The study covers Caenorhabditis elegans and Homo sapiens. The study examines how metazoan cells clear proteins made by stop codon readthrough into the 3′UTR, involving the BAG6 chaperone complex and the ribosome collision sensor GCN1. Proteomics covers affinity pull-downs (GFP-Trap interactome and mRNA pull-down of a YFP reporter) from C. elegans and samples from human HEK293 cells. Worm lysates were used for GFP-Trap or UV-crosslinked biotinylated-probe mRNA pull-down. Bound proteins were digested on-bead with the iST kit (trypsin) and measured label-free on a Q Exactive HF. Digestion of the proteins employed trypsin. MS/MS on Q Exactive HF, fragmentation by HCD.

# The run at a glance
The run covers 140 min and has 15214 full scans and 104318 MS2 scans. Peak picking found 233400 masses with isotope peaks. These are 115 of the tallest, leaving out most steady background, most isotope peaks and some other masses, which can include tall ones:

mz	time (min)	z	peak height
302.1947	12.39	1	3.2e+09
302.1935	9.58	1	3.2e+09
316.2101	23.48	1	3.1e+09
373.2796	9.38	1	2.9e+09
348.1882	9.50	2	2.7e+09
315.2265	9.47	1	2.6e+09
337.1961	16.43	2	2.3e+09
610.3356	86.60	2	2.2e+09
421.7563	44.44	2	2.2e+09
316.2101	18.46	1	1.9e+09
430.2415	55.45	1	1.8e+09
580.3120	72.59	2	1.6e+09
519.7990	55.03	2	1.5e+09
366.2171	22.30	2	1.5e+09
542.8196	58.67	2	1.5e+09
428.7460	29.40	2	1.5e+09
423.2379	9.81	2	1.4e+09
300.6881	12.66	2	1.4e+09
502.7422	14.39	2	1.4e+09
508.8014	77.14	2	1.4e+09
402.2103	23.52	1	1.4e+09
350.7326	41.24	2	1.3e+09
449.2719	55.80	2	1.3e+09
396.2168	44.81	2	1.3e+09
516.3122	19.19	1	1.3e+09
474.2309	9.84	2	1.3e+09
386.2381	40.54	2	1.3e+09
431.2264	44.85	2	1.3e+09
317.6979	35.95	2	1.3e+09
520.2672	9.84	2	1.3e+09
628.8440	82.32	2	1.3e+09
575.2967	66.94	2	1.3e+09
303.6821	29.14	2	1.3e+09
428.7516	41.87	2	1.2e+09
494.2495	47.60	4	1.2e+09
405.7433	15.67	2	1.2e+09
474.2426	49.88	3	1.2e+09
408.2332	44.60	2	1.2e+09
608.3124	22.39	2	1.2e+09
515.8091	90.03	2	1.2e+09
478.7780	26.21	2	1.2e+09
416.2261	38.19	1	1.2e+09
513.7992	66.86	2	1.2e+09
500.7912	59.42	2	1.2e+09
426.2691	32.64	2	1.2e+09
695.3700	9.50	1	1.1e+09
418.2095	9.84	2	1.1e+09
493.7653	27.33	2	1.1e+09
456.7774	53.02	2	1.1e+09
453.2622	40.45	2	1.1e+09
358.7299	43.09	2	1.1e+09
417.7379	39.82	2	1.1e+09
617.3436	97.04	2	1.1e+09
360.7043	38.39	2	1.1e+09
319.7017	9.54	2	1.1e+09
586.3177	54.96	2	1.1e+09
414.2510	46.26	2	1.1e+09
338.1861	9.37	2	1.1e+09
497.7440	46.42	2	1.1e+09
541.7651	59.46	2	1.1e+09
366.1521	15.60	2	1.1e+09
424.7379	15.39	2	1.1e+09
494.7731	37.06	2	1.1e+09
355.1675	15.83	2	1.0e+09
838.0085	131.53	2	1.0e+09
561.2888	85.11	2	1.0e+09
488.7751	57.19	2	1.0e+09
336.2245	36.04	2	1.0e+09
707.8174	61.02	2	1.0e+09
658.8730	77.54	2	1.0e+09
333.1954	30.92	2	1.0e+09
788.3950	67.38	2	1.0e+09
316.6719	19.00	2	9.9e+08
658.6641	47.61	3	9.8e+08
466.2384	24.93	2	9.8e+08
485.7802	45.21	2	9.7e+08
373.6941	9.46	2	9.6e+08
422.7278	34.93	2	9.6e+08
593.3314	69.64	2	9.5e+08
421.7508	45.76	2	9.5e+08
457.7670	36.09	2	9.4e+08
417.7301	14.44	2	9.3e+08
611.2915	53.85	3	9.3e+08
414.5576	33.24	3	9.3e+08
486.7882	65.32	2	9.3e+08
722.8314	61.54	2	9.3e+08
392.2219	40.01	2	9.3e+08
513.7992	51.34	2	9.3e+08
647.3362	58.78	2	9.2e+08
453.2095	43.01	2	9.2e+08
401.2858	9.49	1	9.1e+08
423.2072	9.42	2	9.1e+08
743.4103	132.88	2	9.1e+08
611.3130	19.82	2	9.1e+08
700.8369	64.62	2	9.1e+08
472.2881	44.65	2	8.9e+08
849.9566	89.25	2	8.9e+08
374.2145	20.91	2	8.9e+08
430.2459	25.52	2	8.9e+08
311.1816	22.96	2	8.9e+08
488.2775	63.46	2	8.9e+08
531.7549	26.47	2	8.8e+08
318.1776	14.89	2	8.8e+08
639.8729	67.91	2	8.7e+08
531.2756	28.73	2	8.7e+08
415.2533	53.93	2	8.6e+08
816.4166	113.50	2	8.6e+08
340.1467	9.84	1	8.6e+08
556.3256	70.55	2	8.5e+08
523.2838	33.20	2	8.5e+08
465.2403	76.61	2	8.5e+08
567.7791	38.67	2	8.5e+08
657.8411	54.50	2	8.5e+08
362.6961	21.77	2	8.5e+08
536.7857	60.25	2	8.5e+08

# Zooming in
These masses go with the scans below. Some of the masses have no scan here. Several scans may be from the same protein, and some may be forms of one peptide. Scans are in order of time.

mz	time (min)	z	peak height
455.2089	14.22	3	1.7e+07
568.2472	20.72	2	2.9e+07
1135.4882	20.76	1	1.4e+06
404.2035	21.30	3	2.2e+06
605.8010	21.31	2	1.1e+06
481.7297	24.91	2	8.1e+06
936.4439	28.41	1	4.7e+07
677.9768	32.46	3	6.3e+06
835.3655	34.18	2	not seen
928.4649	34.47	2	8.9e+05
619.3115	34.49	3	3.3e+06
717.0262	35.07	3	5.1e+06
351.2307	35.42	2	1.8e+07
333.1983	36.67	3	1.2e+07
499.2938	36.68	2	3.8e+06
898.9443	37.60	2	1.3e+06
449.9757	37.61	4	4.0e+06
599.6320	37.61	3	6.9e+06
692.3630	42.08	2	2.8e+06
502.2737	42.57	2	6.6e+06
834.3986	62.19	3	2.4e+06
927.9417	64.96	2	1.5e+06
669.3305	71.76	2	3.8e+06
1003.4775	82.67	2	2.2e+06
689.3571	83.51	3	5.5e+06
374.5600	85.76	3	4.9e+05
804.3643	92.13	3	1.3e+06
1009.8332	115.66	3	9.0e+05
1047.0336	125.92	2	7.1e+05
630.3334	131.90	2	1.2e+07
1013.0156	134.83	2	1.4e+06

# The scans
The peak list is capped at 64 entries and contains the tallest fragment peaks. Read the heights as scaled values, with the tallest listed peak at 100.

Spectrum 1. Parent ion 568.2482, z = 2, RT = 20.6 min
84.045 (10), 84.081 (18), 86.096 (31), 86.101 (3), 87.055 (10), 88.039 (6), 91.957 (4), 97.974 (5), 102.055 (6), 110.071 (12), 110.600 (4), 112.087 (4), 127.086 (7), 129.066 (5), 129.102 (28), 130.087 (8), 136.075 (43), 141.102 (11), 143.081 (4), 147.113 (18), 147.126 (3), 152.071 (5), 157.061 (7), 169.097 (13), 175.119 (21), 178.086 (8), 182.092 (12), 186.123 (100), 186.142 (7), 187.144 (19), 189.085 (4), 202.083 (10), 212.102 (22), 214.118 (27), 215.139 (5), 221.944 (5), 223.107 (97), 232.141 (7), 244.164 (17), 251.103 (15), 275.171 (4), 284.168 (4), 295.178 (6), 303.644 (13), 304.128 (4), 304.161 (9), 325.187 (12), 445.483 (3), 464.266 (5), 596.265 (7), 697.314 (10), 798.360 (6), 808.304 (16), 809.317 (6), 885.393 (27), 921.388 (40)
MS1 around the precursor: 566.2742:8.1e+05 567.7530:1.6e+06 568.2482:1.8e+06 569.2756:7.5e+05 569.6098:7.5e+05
Matches:
- SYSTTYEER: 99%
From: Neutral amino acid transporter B(0) (SLC1A5, Q15758, Homo sapiens)
Marked peaks: [(223.107, "a2"), (136.075, "imm. Y"), (885.393, "y7"), (175.119, "y1"), (251.103, "b2"), (84.045, "imm. E-H2O"), (697.314, "y5"), (304.161, "y2"), (596.265, "y4"), (798.360, "y6"), (102.055, "imm. E"), (112.087, "imm. R-NH3")]

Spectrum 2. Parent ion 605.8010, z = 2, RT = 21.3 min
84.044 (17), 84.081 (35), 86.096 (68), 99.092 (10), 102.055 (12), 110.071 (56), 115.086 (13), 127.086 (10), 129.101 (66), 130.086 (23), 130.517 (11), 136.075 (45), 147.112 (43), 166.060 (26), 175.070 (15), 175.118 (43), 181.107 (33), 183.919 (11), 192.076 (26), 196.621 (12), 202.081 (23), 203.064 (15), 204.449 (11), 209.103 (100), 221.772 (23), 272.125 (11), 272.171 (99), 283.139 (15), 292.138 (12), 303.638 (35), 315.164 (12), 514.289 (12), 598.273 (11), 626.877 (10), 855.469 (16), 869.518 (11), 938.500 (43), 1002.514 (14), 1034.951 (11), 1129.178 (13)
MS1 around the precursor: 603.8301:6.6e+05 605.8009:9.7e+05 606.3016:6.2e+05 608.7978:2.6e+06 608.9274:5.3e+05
Matches:
- AHM(+15.99)NNIIEPR: 99%
From: Spindle and centriole-associated protein 1 (SPICE1, Q8N0Z3, Homo sapiens)
Marked peaks: [(209.103, "b2"), (272.171, "y2"), (86.096, "imm. L/I"), (110.071, "imm. H"), (938.500, "y8-CH4SO"), (175.118, "y1"), (181.107, "a2"), (84.044, "imm. E-H2O"), (855.469, "y7"), (1002.514, "y8"), (514.289, "y4"), (102.055, "imm. E"), (292.138, "b3-CH4SO")]

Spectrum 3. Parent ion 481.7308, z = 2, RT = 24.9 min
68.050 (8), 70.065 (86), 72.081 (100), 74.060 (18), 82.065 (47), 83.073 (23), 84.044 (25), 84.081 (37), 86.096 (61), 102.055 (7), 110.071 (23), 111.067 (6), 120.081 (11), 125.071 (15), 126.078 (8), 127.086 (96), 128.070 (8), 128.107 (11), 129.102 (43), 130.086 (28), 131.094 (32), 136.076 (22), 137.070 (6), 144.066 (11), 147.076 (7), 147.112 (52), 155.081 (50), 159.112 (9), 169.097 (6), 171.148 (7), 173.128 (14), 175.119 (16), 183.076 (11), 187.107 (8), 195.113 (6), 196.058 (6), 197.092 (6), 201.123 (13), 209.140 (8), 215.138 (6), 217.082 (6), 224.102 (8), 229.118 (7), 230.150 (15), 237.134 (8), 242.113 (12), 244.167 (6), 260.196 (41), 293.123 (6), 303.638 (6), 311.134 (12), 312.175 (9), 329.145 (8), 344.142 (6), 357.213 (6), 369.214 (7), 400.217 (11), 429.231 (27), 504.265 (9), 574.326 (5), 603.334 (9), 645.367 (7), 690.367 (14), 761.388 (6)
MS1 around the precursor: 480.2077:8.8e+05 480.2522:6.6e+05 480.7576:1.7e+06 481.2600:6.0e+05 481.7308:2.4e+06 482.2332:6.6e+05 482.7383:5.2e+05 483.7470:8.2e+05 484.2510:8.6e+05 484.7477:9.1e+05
Matches: unknown

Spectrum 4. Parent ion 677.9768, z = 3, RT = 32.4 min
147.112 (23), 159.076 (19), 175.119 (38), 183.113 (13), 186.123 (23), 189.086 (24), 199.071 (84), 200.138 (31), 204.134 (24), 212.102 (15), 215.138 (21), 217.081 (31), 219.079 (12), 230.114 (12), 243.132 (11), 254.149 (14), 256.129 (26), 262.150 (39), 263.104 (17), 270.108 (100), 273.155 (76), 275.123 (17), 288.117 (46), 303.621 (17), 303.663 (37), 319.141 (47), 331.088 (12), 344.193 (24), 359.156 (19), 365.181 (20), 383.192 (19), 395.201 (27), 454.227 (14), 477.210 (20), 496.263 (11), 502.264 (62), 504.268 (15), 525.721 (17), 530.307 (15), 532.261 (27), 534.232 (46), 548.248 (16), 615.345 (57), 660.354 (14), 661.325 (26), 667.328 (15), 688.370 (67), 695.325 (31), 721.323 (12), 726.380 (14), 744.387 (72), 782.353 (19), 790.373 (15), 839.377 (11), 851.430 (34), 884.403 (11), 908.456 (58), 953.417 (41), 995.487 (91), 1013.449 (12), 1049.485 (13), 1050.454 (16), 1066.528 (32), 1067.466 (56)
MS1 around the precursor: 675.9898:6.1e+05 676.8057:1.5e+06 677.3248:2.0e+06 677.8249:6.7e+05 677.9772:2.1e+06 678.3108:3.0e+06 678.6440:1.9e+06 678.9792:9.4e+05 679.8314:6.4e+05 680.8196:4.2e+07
Matches: no reliable match

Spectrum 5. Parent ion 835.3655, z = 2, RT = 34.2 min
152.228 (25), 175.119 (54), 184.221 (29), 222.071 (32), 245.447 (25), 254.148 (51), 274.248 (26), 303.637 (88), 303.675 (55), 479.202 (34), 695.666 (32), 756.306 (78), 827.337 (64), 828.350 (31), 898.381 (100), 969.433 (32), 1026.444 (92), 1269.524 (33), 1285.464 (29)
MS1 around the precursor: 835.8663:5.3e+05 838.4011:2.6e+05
Matches:
- ASIEDQGAAAGGYC(+57.02)GSR: 99%
From: Neutral amino acid transporter B(0) (SLC1A5, Q15758, Homo sapiens)
Marked peaks: [(898.381, "y9"), (1026.444, "y11"), (756.306, "y7"), (827.337, "y8"), (175.119, "y1"), (254.148, "b3-H2O"), (479.202, "y4"), (1269.524, "y13")]

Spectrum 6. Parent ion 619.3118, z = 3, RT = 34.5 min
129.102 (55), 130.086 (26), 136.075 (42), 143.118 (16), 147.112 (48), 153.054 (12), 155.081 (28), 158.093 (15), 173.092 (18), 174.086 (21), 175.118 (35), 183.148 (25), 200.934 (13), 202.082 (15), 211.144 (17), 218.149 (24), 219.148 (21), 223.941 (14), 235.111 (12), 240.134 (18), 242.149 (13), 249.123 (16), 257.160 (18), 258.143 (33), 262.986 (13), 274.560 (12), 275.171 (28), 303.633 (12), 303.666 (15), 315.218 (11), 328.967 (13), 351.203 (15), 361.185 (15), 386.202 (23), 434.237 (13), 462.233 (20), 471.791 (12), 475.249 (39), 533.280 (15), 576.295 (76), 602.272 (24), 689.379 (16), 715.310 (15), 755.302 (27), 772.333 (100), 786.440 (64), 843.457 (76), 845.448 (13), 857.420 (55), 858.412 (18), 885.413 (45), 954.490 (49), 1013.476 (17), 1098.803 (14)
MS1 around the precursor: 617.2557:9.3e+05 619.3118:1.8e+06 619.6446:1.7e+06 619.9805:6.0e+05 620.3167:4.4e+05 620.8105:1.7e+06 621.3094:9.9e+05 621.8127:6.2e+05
Matches:
- NSDRNQGLQGPLTAEQK: 99%
From: Pre-mRNA-splicing factor CWC25 homolog (CWC25, Q9NXE8, Homo sapiens)
Marked peaks: [(772.333, "b7"), (576.295, "y5"), (843.457, "y8"), (786.440, "y7"), (129.102, "y1-H2O"), (857.420, "a8"), (954.490, "y9-NH3"), (147.112, "y1"), (885.413, "b8"), (475.249, "y4"), (258.143, "y2-NH3"), (155.081, "internal GP"), (275.171, "y2"), (755.302, "b7-NH3"), (130.086, "y1-NH3"), (183.148, "internal PL-CO"), (386.202, "y3-H2O"), (174.086, "a2"), (257.160, "y2-H2O"), (173.092, "internal TA"), (211.144, "internal PL"), (1013.476, "b9"), (689.379, "y6"), (715.310, "b6"), (202.082, "b2"), (242.149, "internal LQ")]

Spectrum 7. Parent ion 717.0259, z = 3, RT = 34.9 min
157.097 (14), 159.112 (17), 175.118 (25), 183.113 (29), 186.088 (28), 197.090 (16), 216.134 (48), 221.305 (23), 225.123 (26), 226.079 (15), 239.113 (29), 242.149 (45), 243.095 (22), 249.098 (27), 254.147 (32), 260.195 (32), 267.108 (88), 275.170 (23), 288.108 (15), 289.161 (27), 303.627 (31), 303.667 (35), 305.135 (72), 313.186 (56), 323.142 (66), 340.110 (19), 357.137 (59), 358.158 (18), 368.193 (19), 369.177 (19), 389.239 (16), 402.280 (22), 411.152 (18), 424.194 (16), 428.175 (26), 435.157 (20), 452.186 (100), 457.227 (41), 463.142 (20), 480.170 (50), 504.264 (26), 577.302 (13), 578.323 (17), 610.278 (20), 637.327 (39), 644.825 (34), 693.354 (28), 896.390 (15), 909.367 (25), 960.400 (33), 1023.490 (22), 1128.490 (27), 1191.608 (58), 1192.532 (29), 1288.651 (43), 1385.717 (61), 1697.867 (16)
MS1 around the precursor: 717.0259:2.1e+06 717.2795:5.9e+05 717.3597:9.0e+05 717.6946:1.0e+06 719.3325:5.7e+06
Matches:
- GQHEPSKPPPAGETVTGGFGAK: 90%
From: Coiled-coil domain-containing protein 86 (CCDC86, Q9H6F5, Homo sapiens)
Marked peaks: [(452.186, "b4"), (305.135, "b3-H2O"), (323.142, "b3"), (1385.717, "y15"), (1191.608, "y13"), (313.186, "internal PSK"), (1288.651, "y14"), (637.327, "y7"), (644.825, "y14++"), (693.354, "y15++"), (186.088, "b2"), (275.170, "y3"), (435.157, "b4-NH3"), (1697.867, "y18"), (424.194, "a4")]

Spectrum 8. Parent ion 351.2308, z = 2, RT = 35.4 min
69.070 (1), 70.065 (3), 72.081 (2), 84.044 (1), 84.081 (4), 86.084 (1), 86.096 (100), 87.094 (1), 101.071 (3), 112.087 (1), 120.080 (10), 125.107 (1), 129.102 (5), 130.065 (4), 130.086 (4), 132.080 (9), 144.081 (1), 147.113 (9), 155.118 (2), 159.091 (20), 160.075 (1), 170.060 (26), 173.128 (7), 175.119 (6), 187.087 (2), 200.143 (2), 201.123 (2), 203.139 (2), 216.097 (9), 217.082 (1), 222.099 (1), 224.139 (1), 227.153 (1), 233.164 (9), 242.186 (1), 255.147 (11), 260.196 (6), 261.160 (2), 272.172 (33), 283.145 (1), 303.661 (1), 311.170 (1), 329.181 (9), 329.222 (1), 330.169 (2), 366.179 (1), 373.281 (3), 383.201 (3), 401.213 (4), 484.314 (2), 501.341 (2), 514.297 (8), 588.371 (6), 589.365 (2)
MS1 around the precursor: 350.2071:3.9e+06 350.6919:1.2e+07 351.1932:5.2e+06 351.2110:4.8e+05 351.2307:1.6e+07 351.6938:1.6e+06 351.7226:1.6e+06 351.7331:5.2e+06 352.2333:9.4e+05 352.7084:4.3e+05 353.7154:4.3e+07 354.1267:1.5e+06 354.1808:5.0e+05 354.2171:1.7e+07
Matches:
- LSGALIK: 50%
- ISGAIIK: 50%
From: Alpha-N-acetylgalactosaminide alpha-2,6-sialyltransferase 1 (ST6GALNAC1, Q9NSC7, Homo sapiens) (or a close relative)
Marked peaks (top candidate): [(86.096, "imm. L/I"), (329.181, "b4"), (147.113, "y1"), (216.097, "internal SGA"), (173.128, "a2"), (260.196, "y2"), (588.371, "y6"), (129.102, "y1-H2O"), (130.086, "y1-NH3"), (84.081, "imm. K-NH3"), (373.281, "y3"), (201.123, "b2"), (501.341, "y5"), (484.314, "y5-NH3"), (311.170, "b4-H2O"), (242.186, "y2-H2O")]

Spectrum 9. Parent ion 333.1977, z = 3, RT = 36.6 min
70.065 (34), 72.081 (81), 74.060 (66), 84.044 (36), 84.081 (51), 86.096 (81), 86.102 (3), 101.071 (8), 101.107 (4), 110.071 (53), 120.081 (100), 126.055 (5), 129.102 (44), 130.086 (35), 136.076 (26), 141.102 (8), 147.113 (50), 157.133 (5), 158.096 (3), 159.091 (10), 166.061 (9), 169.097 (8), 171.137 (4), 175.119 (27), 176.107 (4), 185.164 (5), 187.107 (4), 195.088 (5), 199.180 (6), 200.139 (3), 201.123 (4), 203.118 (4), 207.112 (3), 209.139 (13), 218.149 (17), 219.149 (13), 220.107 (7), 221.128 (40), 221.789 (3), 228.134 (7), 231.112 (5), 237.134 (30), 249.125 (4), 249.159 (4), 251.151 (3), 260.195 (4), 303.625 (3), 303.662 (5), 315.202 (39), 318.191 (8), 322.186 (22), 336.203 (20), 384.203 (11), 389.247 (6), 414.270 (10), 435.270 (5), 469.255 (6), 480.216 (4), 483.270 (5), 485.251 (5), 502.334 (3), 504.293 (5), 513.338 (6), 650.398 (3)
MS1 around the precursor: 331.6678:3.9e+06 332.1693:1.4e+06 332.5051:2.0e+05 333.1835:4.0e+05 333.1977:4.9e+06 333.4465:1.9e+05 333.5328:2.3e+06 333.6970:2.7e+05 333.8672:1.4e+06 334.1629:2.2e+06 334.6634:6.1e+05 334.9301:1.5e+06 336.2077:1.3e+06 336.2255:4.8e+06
Matches:
- TFVHVVPAK: 99%
From: Large ribosomal subunit protein bL27m (MRPL27, Q9P0M9, Homo sapiens)
Marked peaks: [(120.081, "imm. F"), (72.081, "imm. V"), (74.060, "y1++"), (110.071, "imm. H"), (84.081, "imm. K-NH3"), (147.113, "y1"), (129.102, "y1-H2O"), (221.128, "a2"), (315.202, "y3"), (130.086, "y1-NH3"), (70.065, "imm. P"), (237.134, "internal VH"), (336.203, "internal VHV"), (218.149, "y2"), (209.139, "internal VH-CO"), (384.203, "internal FVH"), (414.270, "y4"), (141.102, "internal PA-CO"), (169.097, "internal PA"), (513.338, "y5"), (483.270, "internal FVHV"), (231.112, "b2-H2O"), (435.270, "internal VHVV"), (485.251, "b4"), (201.123, "y2-NH3"), (249.125, "b2"), (101.107, "imm. K"), (200.139, "y2-H2O"), (650.398, "y6")]

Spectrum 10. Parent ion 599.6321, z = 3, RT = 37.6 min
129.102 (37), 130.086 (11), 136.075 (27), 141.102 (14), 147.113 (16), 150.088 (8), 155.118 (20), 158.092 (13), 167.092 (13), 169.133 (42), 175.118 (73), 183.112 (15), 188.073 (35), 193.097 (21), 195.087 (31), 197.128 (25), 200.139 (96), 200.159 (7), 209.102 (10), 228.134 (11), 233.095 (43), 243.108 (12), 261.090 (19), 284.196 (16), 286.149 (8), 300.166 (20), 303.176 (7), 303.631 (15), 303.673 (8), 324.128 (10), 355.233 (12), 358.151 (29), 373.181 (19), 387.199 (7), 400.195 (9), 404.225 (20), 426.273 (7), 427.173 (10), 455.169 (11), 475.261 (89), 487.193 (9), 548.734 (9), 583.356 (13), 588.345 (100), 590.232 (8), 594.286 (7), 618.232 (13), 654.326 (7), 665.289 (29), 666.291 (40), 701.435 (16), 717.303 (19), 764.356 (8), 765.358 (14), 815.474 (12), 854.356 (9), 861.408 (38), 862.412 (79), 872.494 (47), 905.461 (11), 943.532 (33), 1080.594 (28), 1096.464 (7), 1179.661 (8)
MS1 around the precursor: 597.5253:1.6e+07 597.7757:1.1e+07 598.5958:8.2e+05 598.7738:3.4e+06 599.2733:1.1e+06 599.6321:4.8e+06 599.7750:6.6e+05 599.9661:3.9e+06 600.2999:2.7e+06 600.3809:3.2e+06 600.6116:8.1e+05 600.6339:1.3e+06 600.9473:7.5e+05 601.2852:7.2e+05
Matches:
- MEGHYVHAGNIIATQR: 99%
From: Large ribosomal subunit protein bL27m (MRPL27, Q9P0M9, Homo sapiens)
Marked peaks: [(588.345, "y5"), (200.139, "internal NI-CO"), (475.261, "y4"), (175.118, "y1"), (872.494, "y8"), (233.095, "a2"), (943.532, "y9"), (195.087, "internal GH"), (358.151, "internal GHY"), (1080.594, "y10"), (136.075, "imm. Y"), (404.225, "y3"), (261.090, "b2"), (717.303, "b6"), (701.435, "y6"), (167.092, "internal GH-CO"), (158.092, "y1-NH3"), (618.232, "b5"), (815.474, "y7"), (243.108, "internal AGN"), (455.169, "b4"), (228.134, "internal NI"), (209.102, "internal HA"), (324.128, "internal EGH"), (427.173, "a4"), (487.193, "internal EGHY"), (548.734, "b10++"), (400.195, "internal HYV"), (854.356, "b7"), (1179.661, "y11"), (286.149, "y2-NH3"), (387.199, "y3-NH3"), (303.176, "y2"), (1096.464, "b10")]

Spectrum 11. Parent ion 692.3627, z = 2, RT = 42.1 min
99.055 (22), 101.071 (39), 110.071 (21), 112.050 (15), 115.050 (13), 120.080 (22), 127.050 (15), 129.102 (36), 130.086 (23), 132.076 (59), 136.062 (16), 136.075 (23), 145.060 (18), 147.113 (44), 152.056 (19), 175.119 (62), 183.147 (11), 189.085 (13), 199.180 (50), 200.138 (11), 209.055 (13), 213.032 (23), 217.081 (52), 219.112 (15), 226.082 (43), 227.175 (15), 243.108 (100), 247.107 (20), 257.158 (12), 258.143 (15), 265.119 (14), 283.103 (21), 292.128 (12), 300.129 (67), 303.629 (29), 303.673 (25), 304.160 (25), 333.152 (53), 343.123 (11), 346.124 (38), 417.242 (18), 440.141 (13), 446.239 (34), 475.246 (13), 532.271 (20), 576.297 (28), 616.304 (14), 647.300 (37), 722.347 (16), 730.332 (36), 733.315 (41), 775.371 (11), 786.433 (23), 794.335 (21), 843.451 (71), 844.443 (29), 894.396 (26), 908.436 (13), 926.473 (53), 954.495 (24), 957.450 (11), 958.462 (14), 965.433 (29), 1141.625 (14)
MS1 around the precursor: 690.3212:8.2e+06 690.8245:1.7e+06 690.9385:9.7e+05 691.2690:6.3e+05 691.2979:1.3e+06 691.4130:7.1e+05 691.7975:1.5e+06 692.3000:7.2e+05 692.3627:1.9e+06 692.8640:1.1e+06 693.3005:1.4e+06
Compared with scan 6, the neutral mass is about 472.20 Da lighter. Shared peaks include scan 6's y1, y4, y5, y7 and y8. Moved by the same mass: that scan's b6 to 243.108 (b2 here), b7 to 300.129 (b3 here).
Matches:
- NQGLQGPLTAEQK: 99%
From: Pre-mRNA-splicing factor CWC25 homolog (CWC25, Q9NXE8, Homo sapiens)
Marked peaks: [(243.108, "b2"), (843.451, "y8"), (300.129, "b3"), (147.113, "y1"), (226.082, "b2-NH3"), (101.071, "imm. Q"), (129.102, "y1-H2O"), (576.297, "y5"), (954.495, "y9-NH3"), (786.433, "y7"), (130.086, "y1-NH3"), (283.103, "b3-NH3"), (258.143, "y2-NH3"), (1141.625, "y11"), (475.246, "y4"), (257.158, "y2-H2O")]
Looks chimeric with: GSTDNLM(+15.99)DDIER (2+), giving b2 145.060, y1 175.119, y2 304.160, y3 417.242, y4 532.271, y5 647.300, y6 794.335

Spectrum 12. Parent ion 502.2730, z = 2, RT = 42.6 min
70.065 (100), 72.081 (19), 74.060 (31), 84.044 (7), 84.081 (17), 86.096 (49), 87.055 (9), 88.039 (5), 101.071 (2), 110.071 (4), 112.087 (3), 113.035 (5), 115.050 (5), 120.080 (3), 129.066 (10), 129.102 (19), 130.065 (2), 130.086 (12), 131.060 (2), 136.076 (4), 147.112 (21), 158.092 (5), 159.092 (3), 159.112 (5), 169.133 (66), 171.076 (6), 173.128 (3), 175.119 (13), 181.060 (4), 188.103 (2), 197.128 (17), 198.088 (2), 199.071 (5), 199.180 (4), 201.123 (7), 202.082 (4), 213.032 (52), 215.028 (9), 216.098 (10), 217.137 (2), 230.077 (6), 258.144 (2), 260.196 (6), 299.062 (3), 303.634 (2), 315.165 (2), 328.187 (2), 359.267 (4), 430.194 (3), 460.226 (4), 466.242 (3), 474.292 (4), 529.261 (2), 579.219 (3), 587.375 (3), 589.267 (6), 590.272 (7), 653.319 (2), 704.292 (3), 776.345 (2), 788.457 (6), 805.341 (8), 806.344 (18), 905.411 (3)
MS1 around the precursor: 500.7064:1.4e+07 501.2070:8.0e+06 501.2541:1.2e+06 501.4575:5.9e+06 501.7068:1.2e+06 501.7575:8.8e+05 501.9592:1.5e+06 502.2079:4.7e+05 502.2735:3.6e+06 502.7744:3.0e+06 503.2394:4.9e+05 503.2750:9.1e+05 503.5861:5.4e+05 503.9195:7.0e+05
Matches:
- TNSNLDVLK: 99%
From: Spindle and centriole-associated protein 1 (SPICE1, Q8N0Z3, Homo sapiens)
Marked peaks: [(86.096, "imm. L/I"), (74.060, "a1"), (147.112, "y1"), (72.081, "imm. V"), (129.102, "y1-H2O"), (84.081, "imm. K-NH3"), (130.086, "y1-NH3"), (216.098, "b2"), (87.055, "imm. N"), (260.196, "y2"), (788.457, "y7"), (199.071, "b2-NH3"), (88.039, "imm. D"), (359.267, "y3"), (474.292, "y4"), (587.375, "y5"), (430.194, "internal SNLD"), (315.165, "internal SNL"), (328.187, "internal LDV"), (198.088, "b2-H2O"), (188.103, "a2")]

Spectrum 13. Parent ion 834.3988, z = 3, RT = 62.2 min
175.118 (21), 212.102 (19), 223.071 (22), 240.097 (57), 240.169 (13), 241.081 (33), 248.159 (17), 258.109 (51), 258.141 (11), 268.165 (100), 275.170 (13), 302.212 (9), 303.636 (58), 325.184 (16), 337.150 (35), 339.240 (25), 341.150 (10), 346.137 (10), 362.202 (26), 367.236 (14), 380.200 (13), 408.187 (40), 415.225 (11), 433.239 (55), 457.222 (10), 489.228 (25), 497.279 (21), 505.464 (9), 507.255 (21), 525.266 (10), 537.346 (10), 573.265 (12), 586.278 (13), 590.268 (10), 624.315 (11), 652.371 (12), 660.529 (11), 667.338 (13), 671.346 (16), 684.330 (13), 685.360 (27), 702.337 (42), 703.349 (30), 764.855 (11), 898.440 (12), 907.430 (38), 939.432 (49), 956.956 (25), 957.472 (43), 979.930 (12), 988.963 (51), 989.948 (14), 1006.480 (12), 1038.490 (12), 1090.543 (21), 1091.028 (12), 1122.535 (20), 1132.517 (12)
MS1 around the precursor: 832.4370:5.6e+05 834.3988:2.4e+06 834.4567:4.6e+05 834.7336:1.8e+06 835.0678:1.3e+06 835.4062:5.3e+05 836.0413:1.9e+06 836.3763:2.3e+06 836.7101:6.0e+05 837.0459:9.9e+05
Matches:
- EQPAVVGLDSEEM(+15.99)ERLPGDASQK: 90%
From: mRNA-decapping enzyme 1A (DCP1A, Q9NPI6, Homo sapiens)
Marked peaks: [(268.165, "internal PAV"), (240.097, "b2-H2O"), (433.239, "y4"), (258.109, "b2"), (988.963, "y18++"), (939.432, "y17++"), (702.337, "y7"), (408.187, "b4-H2O"), (907.430, "y17-CH4SO++"), (337.150, "b3-H2O"), (241.081, "b2-NH3"), (362.202, "y3"), (507.255, "b5-H2O"), (1090.543, "y21-CH4SO++"), (1122.535, "y21++"), (684.330, "y7-H2O"), (275.170, "y2"), (1038.490, "y19++"), (624.315, "y11++"), (415.225, "y4-H2O"), (258.141, "y2-NH3"), (525.266, "b5")]

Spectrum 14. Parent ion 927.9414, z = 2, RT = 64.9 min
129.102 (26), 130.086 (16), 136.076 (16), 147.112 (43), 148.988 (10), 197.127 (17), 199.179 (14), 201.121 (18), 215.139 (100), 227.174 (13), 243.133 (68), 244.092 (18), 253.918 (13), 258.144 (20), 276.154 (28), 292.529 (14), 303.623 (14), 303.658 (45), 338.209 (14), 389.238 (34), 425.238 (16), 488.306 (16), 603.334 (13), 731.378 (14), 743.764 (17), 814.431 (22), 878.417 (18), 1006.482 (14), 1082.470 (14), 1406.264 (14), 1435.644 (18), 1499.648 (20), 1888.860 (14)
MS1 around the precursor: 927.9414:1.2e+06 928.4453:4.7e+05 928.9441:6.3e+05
Matches:
- EILSDQYQM(+15.99)QDVLEK: 99%
From: Spindle and centriole-associated protein 1 (SPICE1, Q8N0Z3, Homo sapiens)
Marked peaks: [(215.139, "a2"), (243.133, "b2"), (147.112, "y1"), (389.238, "y3"), (276.154, "y2"), (129.102, "y1-H2O"), (814.431, "y7-CH4SO"), (258.144, "y2-H2O"), (1499.648, "y12"), (244.092, "internal DQ"), (878.417, "y7"), (201.121, "internal LS"), (488.306, "y4"), (130.086, "y1-NH3"), (136.076, "imm. Y"), (425.238, "b4-H2O"), (338.209, "b3-H2O"), (199.179, "internal IL-CO"), (1006.482, "y8"), (603.334, "y5"), (227.174, "internal IL")]

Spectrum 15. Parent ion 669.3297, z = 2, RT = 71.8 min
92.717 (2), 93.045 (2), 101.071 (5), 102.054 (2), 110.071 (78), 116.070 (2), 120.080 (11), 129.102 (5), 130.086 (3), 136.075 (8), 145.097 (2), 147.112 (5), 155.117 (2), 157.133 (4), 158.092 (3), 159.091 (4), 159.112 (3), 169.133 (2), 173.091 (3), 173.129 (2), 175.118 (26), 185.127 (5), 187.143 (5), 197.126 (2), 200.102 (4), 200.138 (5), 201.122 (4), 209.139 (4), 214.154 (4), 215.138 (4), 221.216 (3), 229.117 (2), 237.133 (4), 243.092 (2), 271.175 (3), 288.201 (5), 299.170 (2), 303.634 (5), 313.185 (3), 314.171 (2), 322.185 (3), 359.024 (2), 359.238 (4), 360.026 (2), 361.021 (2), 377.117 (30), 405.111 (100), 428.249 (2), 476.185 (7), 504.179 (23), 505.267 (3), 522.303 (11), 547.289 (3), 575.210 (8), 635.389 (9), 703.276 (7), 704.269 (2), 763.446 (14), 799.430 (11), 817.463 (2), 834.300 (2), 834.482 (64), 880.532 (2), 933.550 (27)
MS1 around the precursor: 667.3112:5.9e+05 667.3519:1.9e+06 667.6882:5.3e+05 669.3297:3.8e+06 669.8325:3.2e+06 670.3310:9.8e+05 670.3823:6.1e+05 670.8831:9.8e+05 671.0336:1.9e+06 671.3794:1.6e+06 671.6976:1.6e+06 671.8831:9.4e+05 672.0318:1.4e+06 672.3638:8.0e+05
Matches:
- DQMEAVRTM(+15.99)LK: 90%
From: A-type potassium channel modulatory protein DPP6 (DPP6, P42658, Homo sapiens)
Marked peaks: [(834.482, "y7"), (763.446, "y6"), (575.210, "b5"), (147.112, "y1"), (129.102, "y1-H2O"), (101.071, "imm. Q"), (130.086, "y1-NH3"), (102.054, "imm. E"), (817.463, "y7-NH3")]

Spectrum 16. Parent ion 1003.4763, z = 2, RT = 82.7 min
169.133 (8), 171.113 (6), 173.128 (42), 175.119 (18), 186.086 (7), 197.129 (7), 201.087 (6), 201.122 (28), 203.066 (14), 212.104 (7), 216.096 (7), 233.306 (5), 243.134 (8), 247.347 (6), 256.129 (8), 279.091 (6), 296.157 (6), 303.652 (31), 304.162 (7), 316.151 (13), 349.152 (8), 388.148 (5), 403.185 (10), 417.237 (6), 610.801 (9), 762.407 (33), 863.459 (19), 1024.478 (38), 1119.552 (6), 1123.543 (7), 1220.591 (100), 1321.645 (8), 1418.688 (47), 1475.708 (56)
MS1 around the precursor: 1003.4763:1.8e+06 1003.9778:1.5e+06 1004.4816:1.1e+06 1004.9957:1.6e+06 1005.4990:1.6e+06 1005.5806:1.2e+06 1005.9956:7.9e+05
Matches: not identified

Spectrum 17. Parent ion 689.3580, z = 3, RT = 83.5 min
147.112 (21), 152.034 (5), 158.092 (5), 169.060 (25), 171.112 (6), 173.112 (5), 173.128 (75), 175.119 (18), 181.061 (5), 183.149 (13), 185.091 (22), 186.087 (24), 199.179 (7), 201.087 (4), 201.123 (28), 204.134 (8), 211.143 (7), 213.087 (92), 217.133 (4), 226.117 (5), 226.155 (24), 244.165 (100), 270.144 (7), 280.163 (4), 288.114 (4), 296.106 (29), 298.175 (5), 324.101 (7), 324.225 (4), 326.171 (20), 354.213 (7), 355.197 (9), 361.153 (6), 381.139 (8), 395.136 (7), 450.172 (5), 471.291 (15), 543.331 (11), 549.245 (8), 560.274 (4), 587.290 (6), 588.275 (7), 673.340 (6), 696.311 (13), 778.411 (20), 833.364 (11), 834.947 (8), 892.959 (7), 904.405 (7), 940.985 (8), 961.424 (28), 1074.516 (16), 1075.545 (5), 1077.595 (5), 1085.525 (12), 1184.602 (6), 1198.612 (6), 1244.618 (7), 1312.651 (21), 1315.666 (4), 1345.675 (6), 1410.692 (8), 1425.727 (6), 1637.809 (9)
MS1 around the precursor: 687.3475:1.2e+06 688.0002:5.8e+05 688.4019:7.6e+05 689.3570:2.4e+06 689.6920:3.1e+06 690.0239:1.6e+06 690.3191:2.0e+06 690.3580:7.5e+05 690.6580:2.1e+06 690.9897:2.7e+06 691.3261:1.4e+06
Matches: not identified

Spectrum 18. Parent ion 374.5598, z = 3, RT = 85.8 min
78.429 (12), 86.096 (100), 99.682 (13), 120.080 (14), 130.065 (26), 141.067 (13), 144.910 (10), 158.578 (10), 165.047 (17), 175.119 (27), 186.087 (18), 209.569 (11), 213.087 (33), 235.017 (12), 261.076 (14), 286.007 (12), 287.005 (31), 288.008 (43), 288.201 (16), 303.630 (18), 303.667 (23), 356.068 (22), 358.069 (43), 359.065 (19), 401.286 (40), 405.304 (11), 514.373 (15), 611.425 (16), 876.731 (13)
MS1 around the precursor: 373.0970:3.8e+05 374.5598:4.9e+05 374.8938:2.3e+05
Matches:
- ANPDLPILIR: 99%
From: NADH dehydrogenase [ubiquinone] 1 alpha subcomplex subunit 2 (NDUFA2, O43678, Homo sapiens)
Marked peaks: [(86.096, "imm. L/I"), (401.286, "y3"), (175.119, "y1"), (186.087, "b2"), (611.425, "y5"), (288.201, "y2"), (514.373, "y4")]

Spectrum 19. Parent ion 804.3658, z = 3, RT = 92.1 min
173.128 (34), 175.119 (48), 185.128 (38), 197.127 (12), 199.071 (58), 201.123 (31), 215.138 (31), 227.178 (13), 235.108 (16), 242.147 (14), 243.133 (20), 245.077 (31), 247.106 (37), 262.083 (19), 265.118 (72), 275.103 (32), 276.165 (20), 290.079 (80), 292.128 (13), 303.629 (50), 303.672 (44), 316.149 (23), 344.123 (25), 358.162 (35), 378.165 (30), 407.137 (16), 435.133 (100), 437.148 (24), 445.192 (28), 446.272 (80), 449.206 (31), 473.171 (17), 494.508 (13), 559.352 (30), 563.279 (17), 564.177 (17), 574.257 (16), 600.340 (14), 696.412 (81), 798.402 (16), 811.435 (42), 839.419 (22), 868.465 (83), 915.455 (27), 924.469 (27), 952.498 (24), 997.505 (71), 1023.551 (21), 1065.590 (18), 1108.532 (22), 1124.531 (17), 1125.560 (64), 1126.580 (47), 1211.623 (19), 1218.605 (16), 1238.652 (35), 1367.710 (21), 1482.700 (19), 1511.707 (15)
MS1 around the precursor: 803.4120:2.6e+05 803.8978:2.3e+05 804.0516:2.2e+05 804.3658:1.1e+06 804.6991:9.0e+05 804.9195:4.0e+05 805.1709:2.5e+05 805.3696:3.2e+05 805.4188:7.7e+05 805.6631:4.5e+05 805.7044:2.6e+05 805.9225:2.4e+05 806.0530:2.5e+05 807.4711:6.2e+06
Matches:
- EYC(+57.02)EFSLDELQEGDHIGLTR: 99%
From: Neuralized-like protein 4 (NEURL4, Q96JN8, Homo sapiens)
Marked peaks: [(435.133, "b3-H2O"), (868.465, "y8"), (696.412, "y6"), (290.079, "internal C(+57.02)E"), (446.272, "y4"), (265.118, "a2"), (997.505, "y9"), (1125.560, "y10"), (175.119, "y1"), (811.435, "y7"), (358.162, "internal LDE"), (1238.652, "y11"), (173.128, "internal SL-CO"), (275.103, "b2-H2O"), (245.077, "internal DE"), (201.123, "internal SL"), (215.138, "internal LT"), (559.352, "y5"), (445.192, "internal SLDE"), (915.455, "y16++"), (437.148, "internal C(+57.02)EF"), (316.149, "internal SLD"), (1108.532, "y10-NH3"), (1367.710, "y12"), (243.133, "internal EL"), (276.165, "y2"), (262.083, "internal C(+57.02)E-CO"), (1482.700, "y13"), (563.279, "y10++"), (564.177, "b4-H2O"), (235.108, "internal FS"), (798.402, "y14++"), (242.147, "internal LQ"), (197.127, "internal LT-H2O")]

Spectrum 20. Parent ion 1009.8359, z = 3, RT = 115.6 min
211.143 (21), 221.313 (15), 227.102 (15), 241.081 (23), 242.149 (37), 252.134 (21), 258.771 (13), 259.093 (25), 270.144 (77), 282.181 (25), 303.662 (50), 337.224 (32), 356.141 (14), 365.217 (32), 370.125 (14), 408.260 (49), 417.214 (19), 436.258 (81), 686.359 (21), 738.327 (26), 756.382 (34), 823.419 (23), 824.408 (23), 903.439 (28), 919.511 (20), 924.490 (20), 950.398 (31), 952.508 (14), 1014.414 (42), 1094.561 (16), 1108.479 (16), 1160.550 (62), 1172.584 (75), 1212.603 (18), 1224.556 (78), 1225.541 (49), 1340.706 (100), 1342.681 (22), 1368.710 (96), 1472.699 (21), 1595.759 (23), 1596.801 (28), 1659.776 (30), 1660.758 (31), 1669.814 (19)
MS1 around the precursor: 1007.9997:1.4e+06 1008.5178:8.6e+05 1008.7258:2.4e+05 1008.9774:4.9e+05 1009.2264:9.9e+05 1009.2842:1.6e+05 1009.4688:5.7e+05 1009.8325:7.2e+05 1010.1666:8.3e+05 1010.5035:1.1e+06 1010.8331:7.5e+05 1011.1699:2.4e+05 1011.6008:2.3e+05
Matches: unknown

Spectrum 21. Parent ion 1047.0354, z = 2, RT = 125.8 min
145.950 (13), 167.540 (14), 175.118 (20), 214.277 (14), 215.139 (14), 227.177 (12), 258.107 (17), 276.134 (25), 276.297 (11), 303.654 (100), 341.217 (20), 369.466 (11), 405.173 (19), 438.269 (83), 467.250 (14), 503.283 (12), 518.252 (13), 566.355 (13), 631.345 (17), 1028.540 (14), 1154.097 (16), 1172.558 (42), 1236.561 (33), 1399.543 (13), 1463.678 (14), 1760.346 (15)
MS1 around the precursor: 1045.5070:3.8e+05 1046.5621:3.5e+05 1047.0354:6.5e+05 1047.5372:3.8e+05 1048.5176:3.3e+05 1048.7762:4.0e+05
Matches:
- FQELLLLPEDYFM(+15.99)PPPK: 90%
From: Neuralized-like protein 4 (NEURL4, Q96JN8, Homo sapiens)
Marked peaks: [(438.269, "y4"), (1172.558, "y10-CH4SO"), (1236.561, "y10"), (276.134, "b2"), (341.217, "y3"), (405.173, "b3"), (631.345, "b5"), (518.252, "b4")]

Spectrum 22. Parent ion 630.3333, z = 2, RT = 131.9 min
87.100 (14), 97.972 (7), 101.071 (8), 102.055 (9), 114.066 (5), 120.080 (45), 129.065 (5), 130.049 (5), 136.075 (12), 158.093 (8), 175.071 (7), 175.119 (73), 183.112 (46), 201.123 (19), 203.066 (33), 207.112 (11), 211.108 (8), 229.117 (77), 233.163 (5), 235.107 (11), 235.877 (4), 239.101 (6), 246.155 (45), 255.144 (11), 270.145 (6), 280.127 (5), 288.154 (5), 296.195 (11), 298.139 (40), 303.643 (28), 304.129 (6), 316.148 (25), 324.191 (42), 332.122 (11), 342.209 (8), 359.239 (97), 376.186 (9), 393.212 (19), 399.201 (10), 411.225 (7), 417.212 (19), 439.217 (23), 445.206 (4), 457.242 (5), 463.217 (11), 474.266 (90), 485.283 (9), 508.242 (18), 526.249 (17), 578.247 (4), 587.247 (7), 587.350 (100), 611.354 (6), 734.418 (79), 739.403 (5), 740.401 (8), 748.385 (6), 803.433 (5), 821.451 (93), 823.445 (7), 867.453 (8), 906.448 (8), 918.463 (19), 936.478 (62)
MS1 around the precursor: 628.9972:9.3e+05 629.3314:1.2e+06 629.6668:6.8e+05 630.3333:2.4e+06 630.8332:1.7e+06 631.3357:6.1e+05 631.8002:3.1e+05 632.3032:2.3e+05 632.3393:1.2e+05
Matches:
- EVLD(-18.01)SFLDLAR: 75%
From: Neutral amino acid transporter B(0) (SLC1A5, Q15758, Homo sapiens), if the peptide is right
Marked peaks: [(587.350, "y5"), (359.239, "y3"), (821.451, "y7"), (474.266, "y4"), (734.418, "y6"), (229.117, "b2"), (175.119, "y1"), (120.080, "imm. F"), (246.155, "y2"), (324.191, "b3-H2O"), (298.139, "internal LD(-18.01)S"), (439.217, "b4"), (201.123, "a2"), (918.463, "y8"), (508.242, "b5-H2O"), (526.249, "b5"), (463.217, "internal SFLD"), (235.107, "internal SF"), (207.112, "internal SF-CO"), (332.122, "internal D(-18.01)SF"), (376.186, "internal FLD"), (102.055, "a1"), (211.108, "b2-H2O"), (158.093, "y1-NH3"), (411.225, "y7++"), (280.127, "internal LD(-18.01)S-H2O"), (803.433, "y7-H2O"), (457.242, "y4-NH3"), (445.206, "internal LD(-18.01)SF")]

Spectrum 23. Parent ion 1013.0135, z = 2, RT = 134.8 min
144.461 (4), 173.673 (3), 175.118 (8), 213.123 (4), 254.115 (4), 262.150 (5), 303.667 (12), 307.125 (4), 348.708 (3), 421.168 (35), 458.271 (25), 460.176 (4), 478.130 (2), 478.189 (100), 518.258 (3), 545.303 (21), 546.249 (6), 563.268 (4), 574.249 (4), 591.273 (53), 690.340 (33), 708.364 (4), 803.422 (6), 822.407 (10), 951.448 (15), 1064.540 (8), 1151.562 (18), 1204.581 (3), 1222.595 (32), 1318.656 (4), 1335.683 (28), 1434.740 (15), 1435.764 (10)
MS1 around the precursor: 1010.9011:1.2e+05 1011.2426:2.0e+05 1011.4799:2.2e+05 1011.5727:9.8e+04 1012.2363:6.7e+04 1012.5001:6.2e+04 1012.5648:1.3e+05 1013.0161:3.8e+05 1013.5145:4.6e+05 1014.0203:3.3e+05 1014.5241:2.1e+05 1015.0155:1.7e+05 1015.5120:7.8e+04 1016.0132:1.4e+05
Matches: no peptide assigned

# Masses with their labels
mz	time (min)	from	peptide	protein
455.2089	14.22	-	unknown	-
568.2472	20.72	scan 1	SYSTTYEER	SLC1A5
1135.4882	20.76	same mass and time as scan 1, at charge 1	SYSTTYEER	SLC1A5
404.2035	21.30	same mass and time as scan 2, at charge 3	AHM(+15.99)NNIIEPR	SPICE1
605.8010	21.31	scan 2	AHM(+15.99)NNIIEPR	SPICE1
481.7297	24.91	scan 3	unknown	-
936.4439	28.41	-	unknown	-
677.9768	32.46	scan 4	unknown	-
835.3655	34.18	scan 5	ASIEDQGAAAGGYC(+57.02)GSR	SLC1A5
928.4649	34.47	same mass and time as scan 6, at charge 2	NSDRNQGLQGPLTAEQK	CWC25
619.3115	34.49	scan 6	NSDRNQGLQGPLTAEQK	CWC25
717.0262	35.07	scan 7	GQHEPSKPPPAGETVTGGFGAK	CCDC86
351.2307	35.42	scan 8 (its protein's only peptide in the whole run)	LSGALIK (I or L uncertain)	ST6GALNAC1 (or a close relative) (rests on one peptide)
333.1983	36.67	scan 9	TFVHVVPAK	MRPL27
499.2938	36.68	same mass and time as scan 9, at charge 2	TFVHVVPAK	MRPL27
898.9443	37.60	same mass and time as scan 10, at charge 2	MEGHYVHAGNIIATQR	MRPL27
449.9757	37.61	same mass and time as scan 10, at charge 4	MEGHYVHAGNIIATQR	MRPL27
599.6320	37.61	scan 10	MEGHYVHAGNIIATQR	MRPL27
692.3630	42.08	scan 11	NQGLQGPLTAEQK	CWC25
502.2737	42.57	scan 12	TNSNLDVLK	SPICE1
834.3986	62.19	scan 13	EQPAVVGLDSEEM(+15.99)ERLPGDASQK	DCP1A
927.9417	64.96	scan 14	EILSDQYQM(+15.99)QDVLEK	SPICE1
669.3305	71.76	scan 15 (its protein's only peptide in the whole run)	DQMEAVRTM(+15.99)LK	DPP6 (rests on one peptide)
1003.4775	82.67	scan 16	unknown	-
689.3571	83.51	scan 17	unknown	-
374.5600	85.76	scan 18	ANPDLPILIR	NDUFA2
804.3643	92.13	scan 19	EYC(+57.02)EFSLDELQEGDHIGLTR	NEURL4
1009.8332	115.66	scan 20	unknown	-
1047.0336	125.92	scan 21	FQELLLLPEDYFM(+15.99)PPPK	NEURL4
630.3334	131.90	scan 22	EVLD(-18.01)SFLDLAR (uncertain)	SLC1A5, if the peptide is right
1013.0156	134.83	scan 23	unknown	-

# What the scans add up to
- Scans 1 and 5: 2 peptides of Neutral amino acid transporter B(0) (SLC1A5, Q15758, Homo sapiens). These scans cover residues 26-42 and 203-211 of its 541 residues. Scan 22 may belong here too.
- Scans 2, 12 and 14: 3 peptides of Spindle and centriole-associated protein 1 (SPICE1, Q8N0Z3, Homo sapiens). These scans cover residues 97-111, 327-335 and 684-693 of its 855 residues.
- Scans 6 and 11: 2 peptides of Pre-mRNA-splicing factor CWC25 homolog (CWC25, Q9NXE8, Homo sapiens). These scans cover residues 233-249 of its 425 residues.
- Scans 9 and 10: 2 peptides of Large ribosomal subunit protein bL27m (MRPL27, Q9P0M9, Homo sapiens). These scans cover residues 56-71 and 129-137 of its 148 residues.
- Scans 19 and 21: 2 peptides of Neuralized-like protein 4 (NEURL4, Q96JN8, Homo sapiens). These scans cover residues 421-440 and 1346-1362 of its 1562 residues.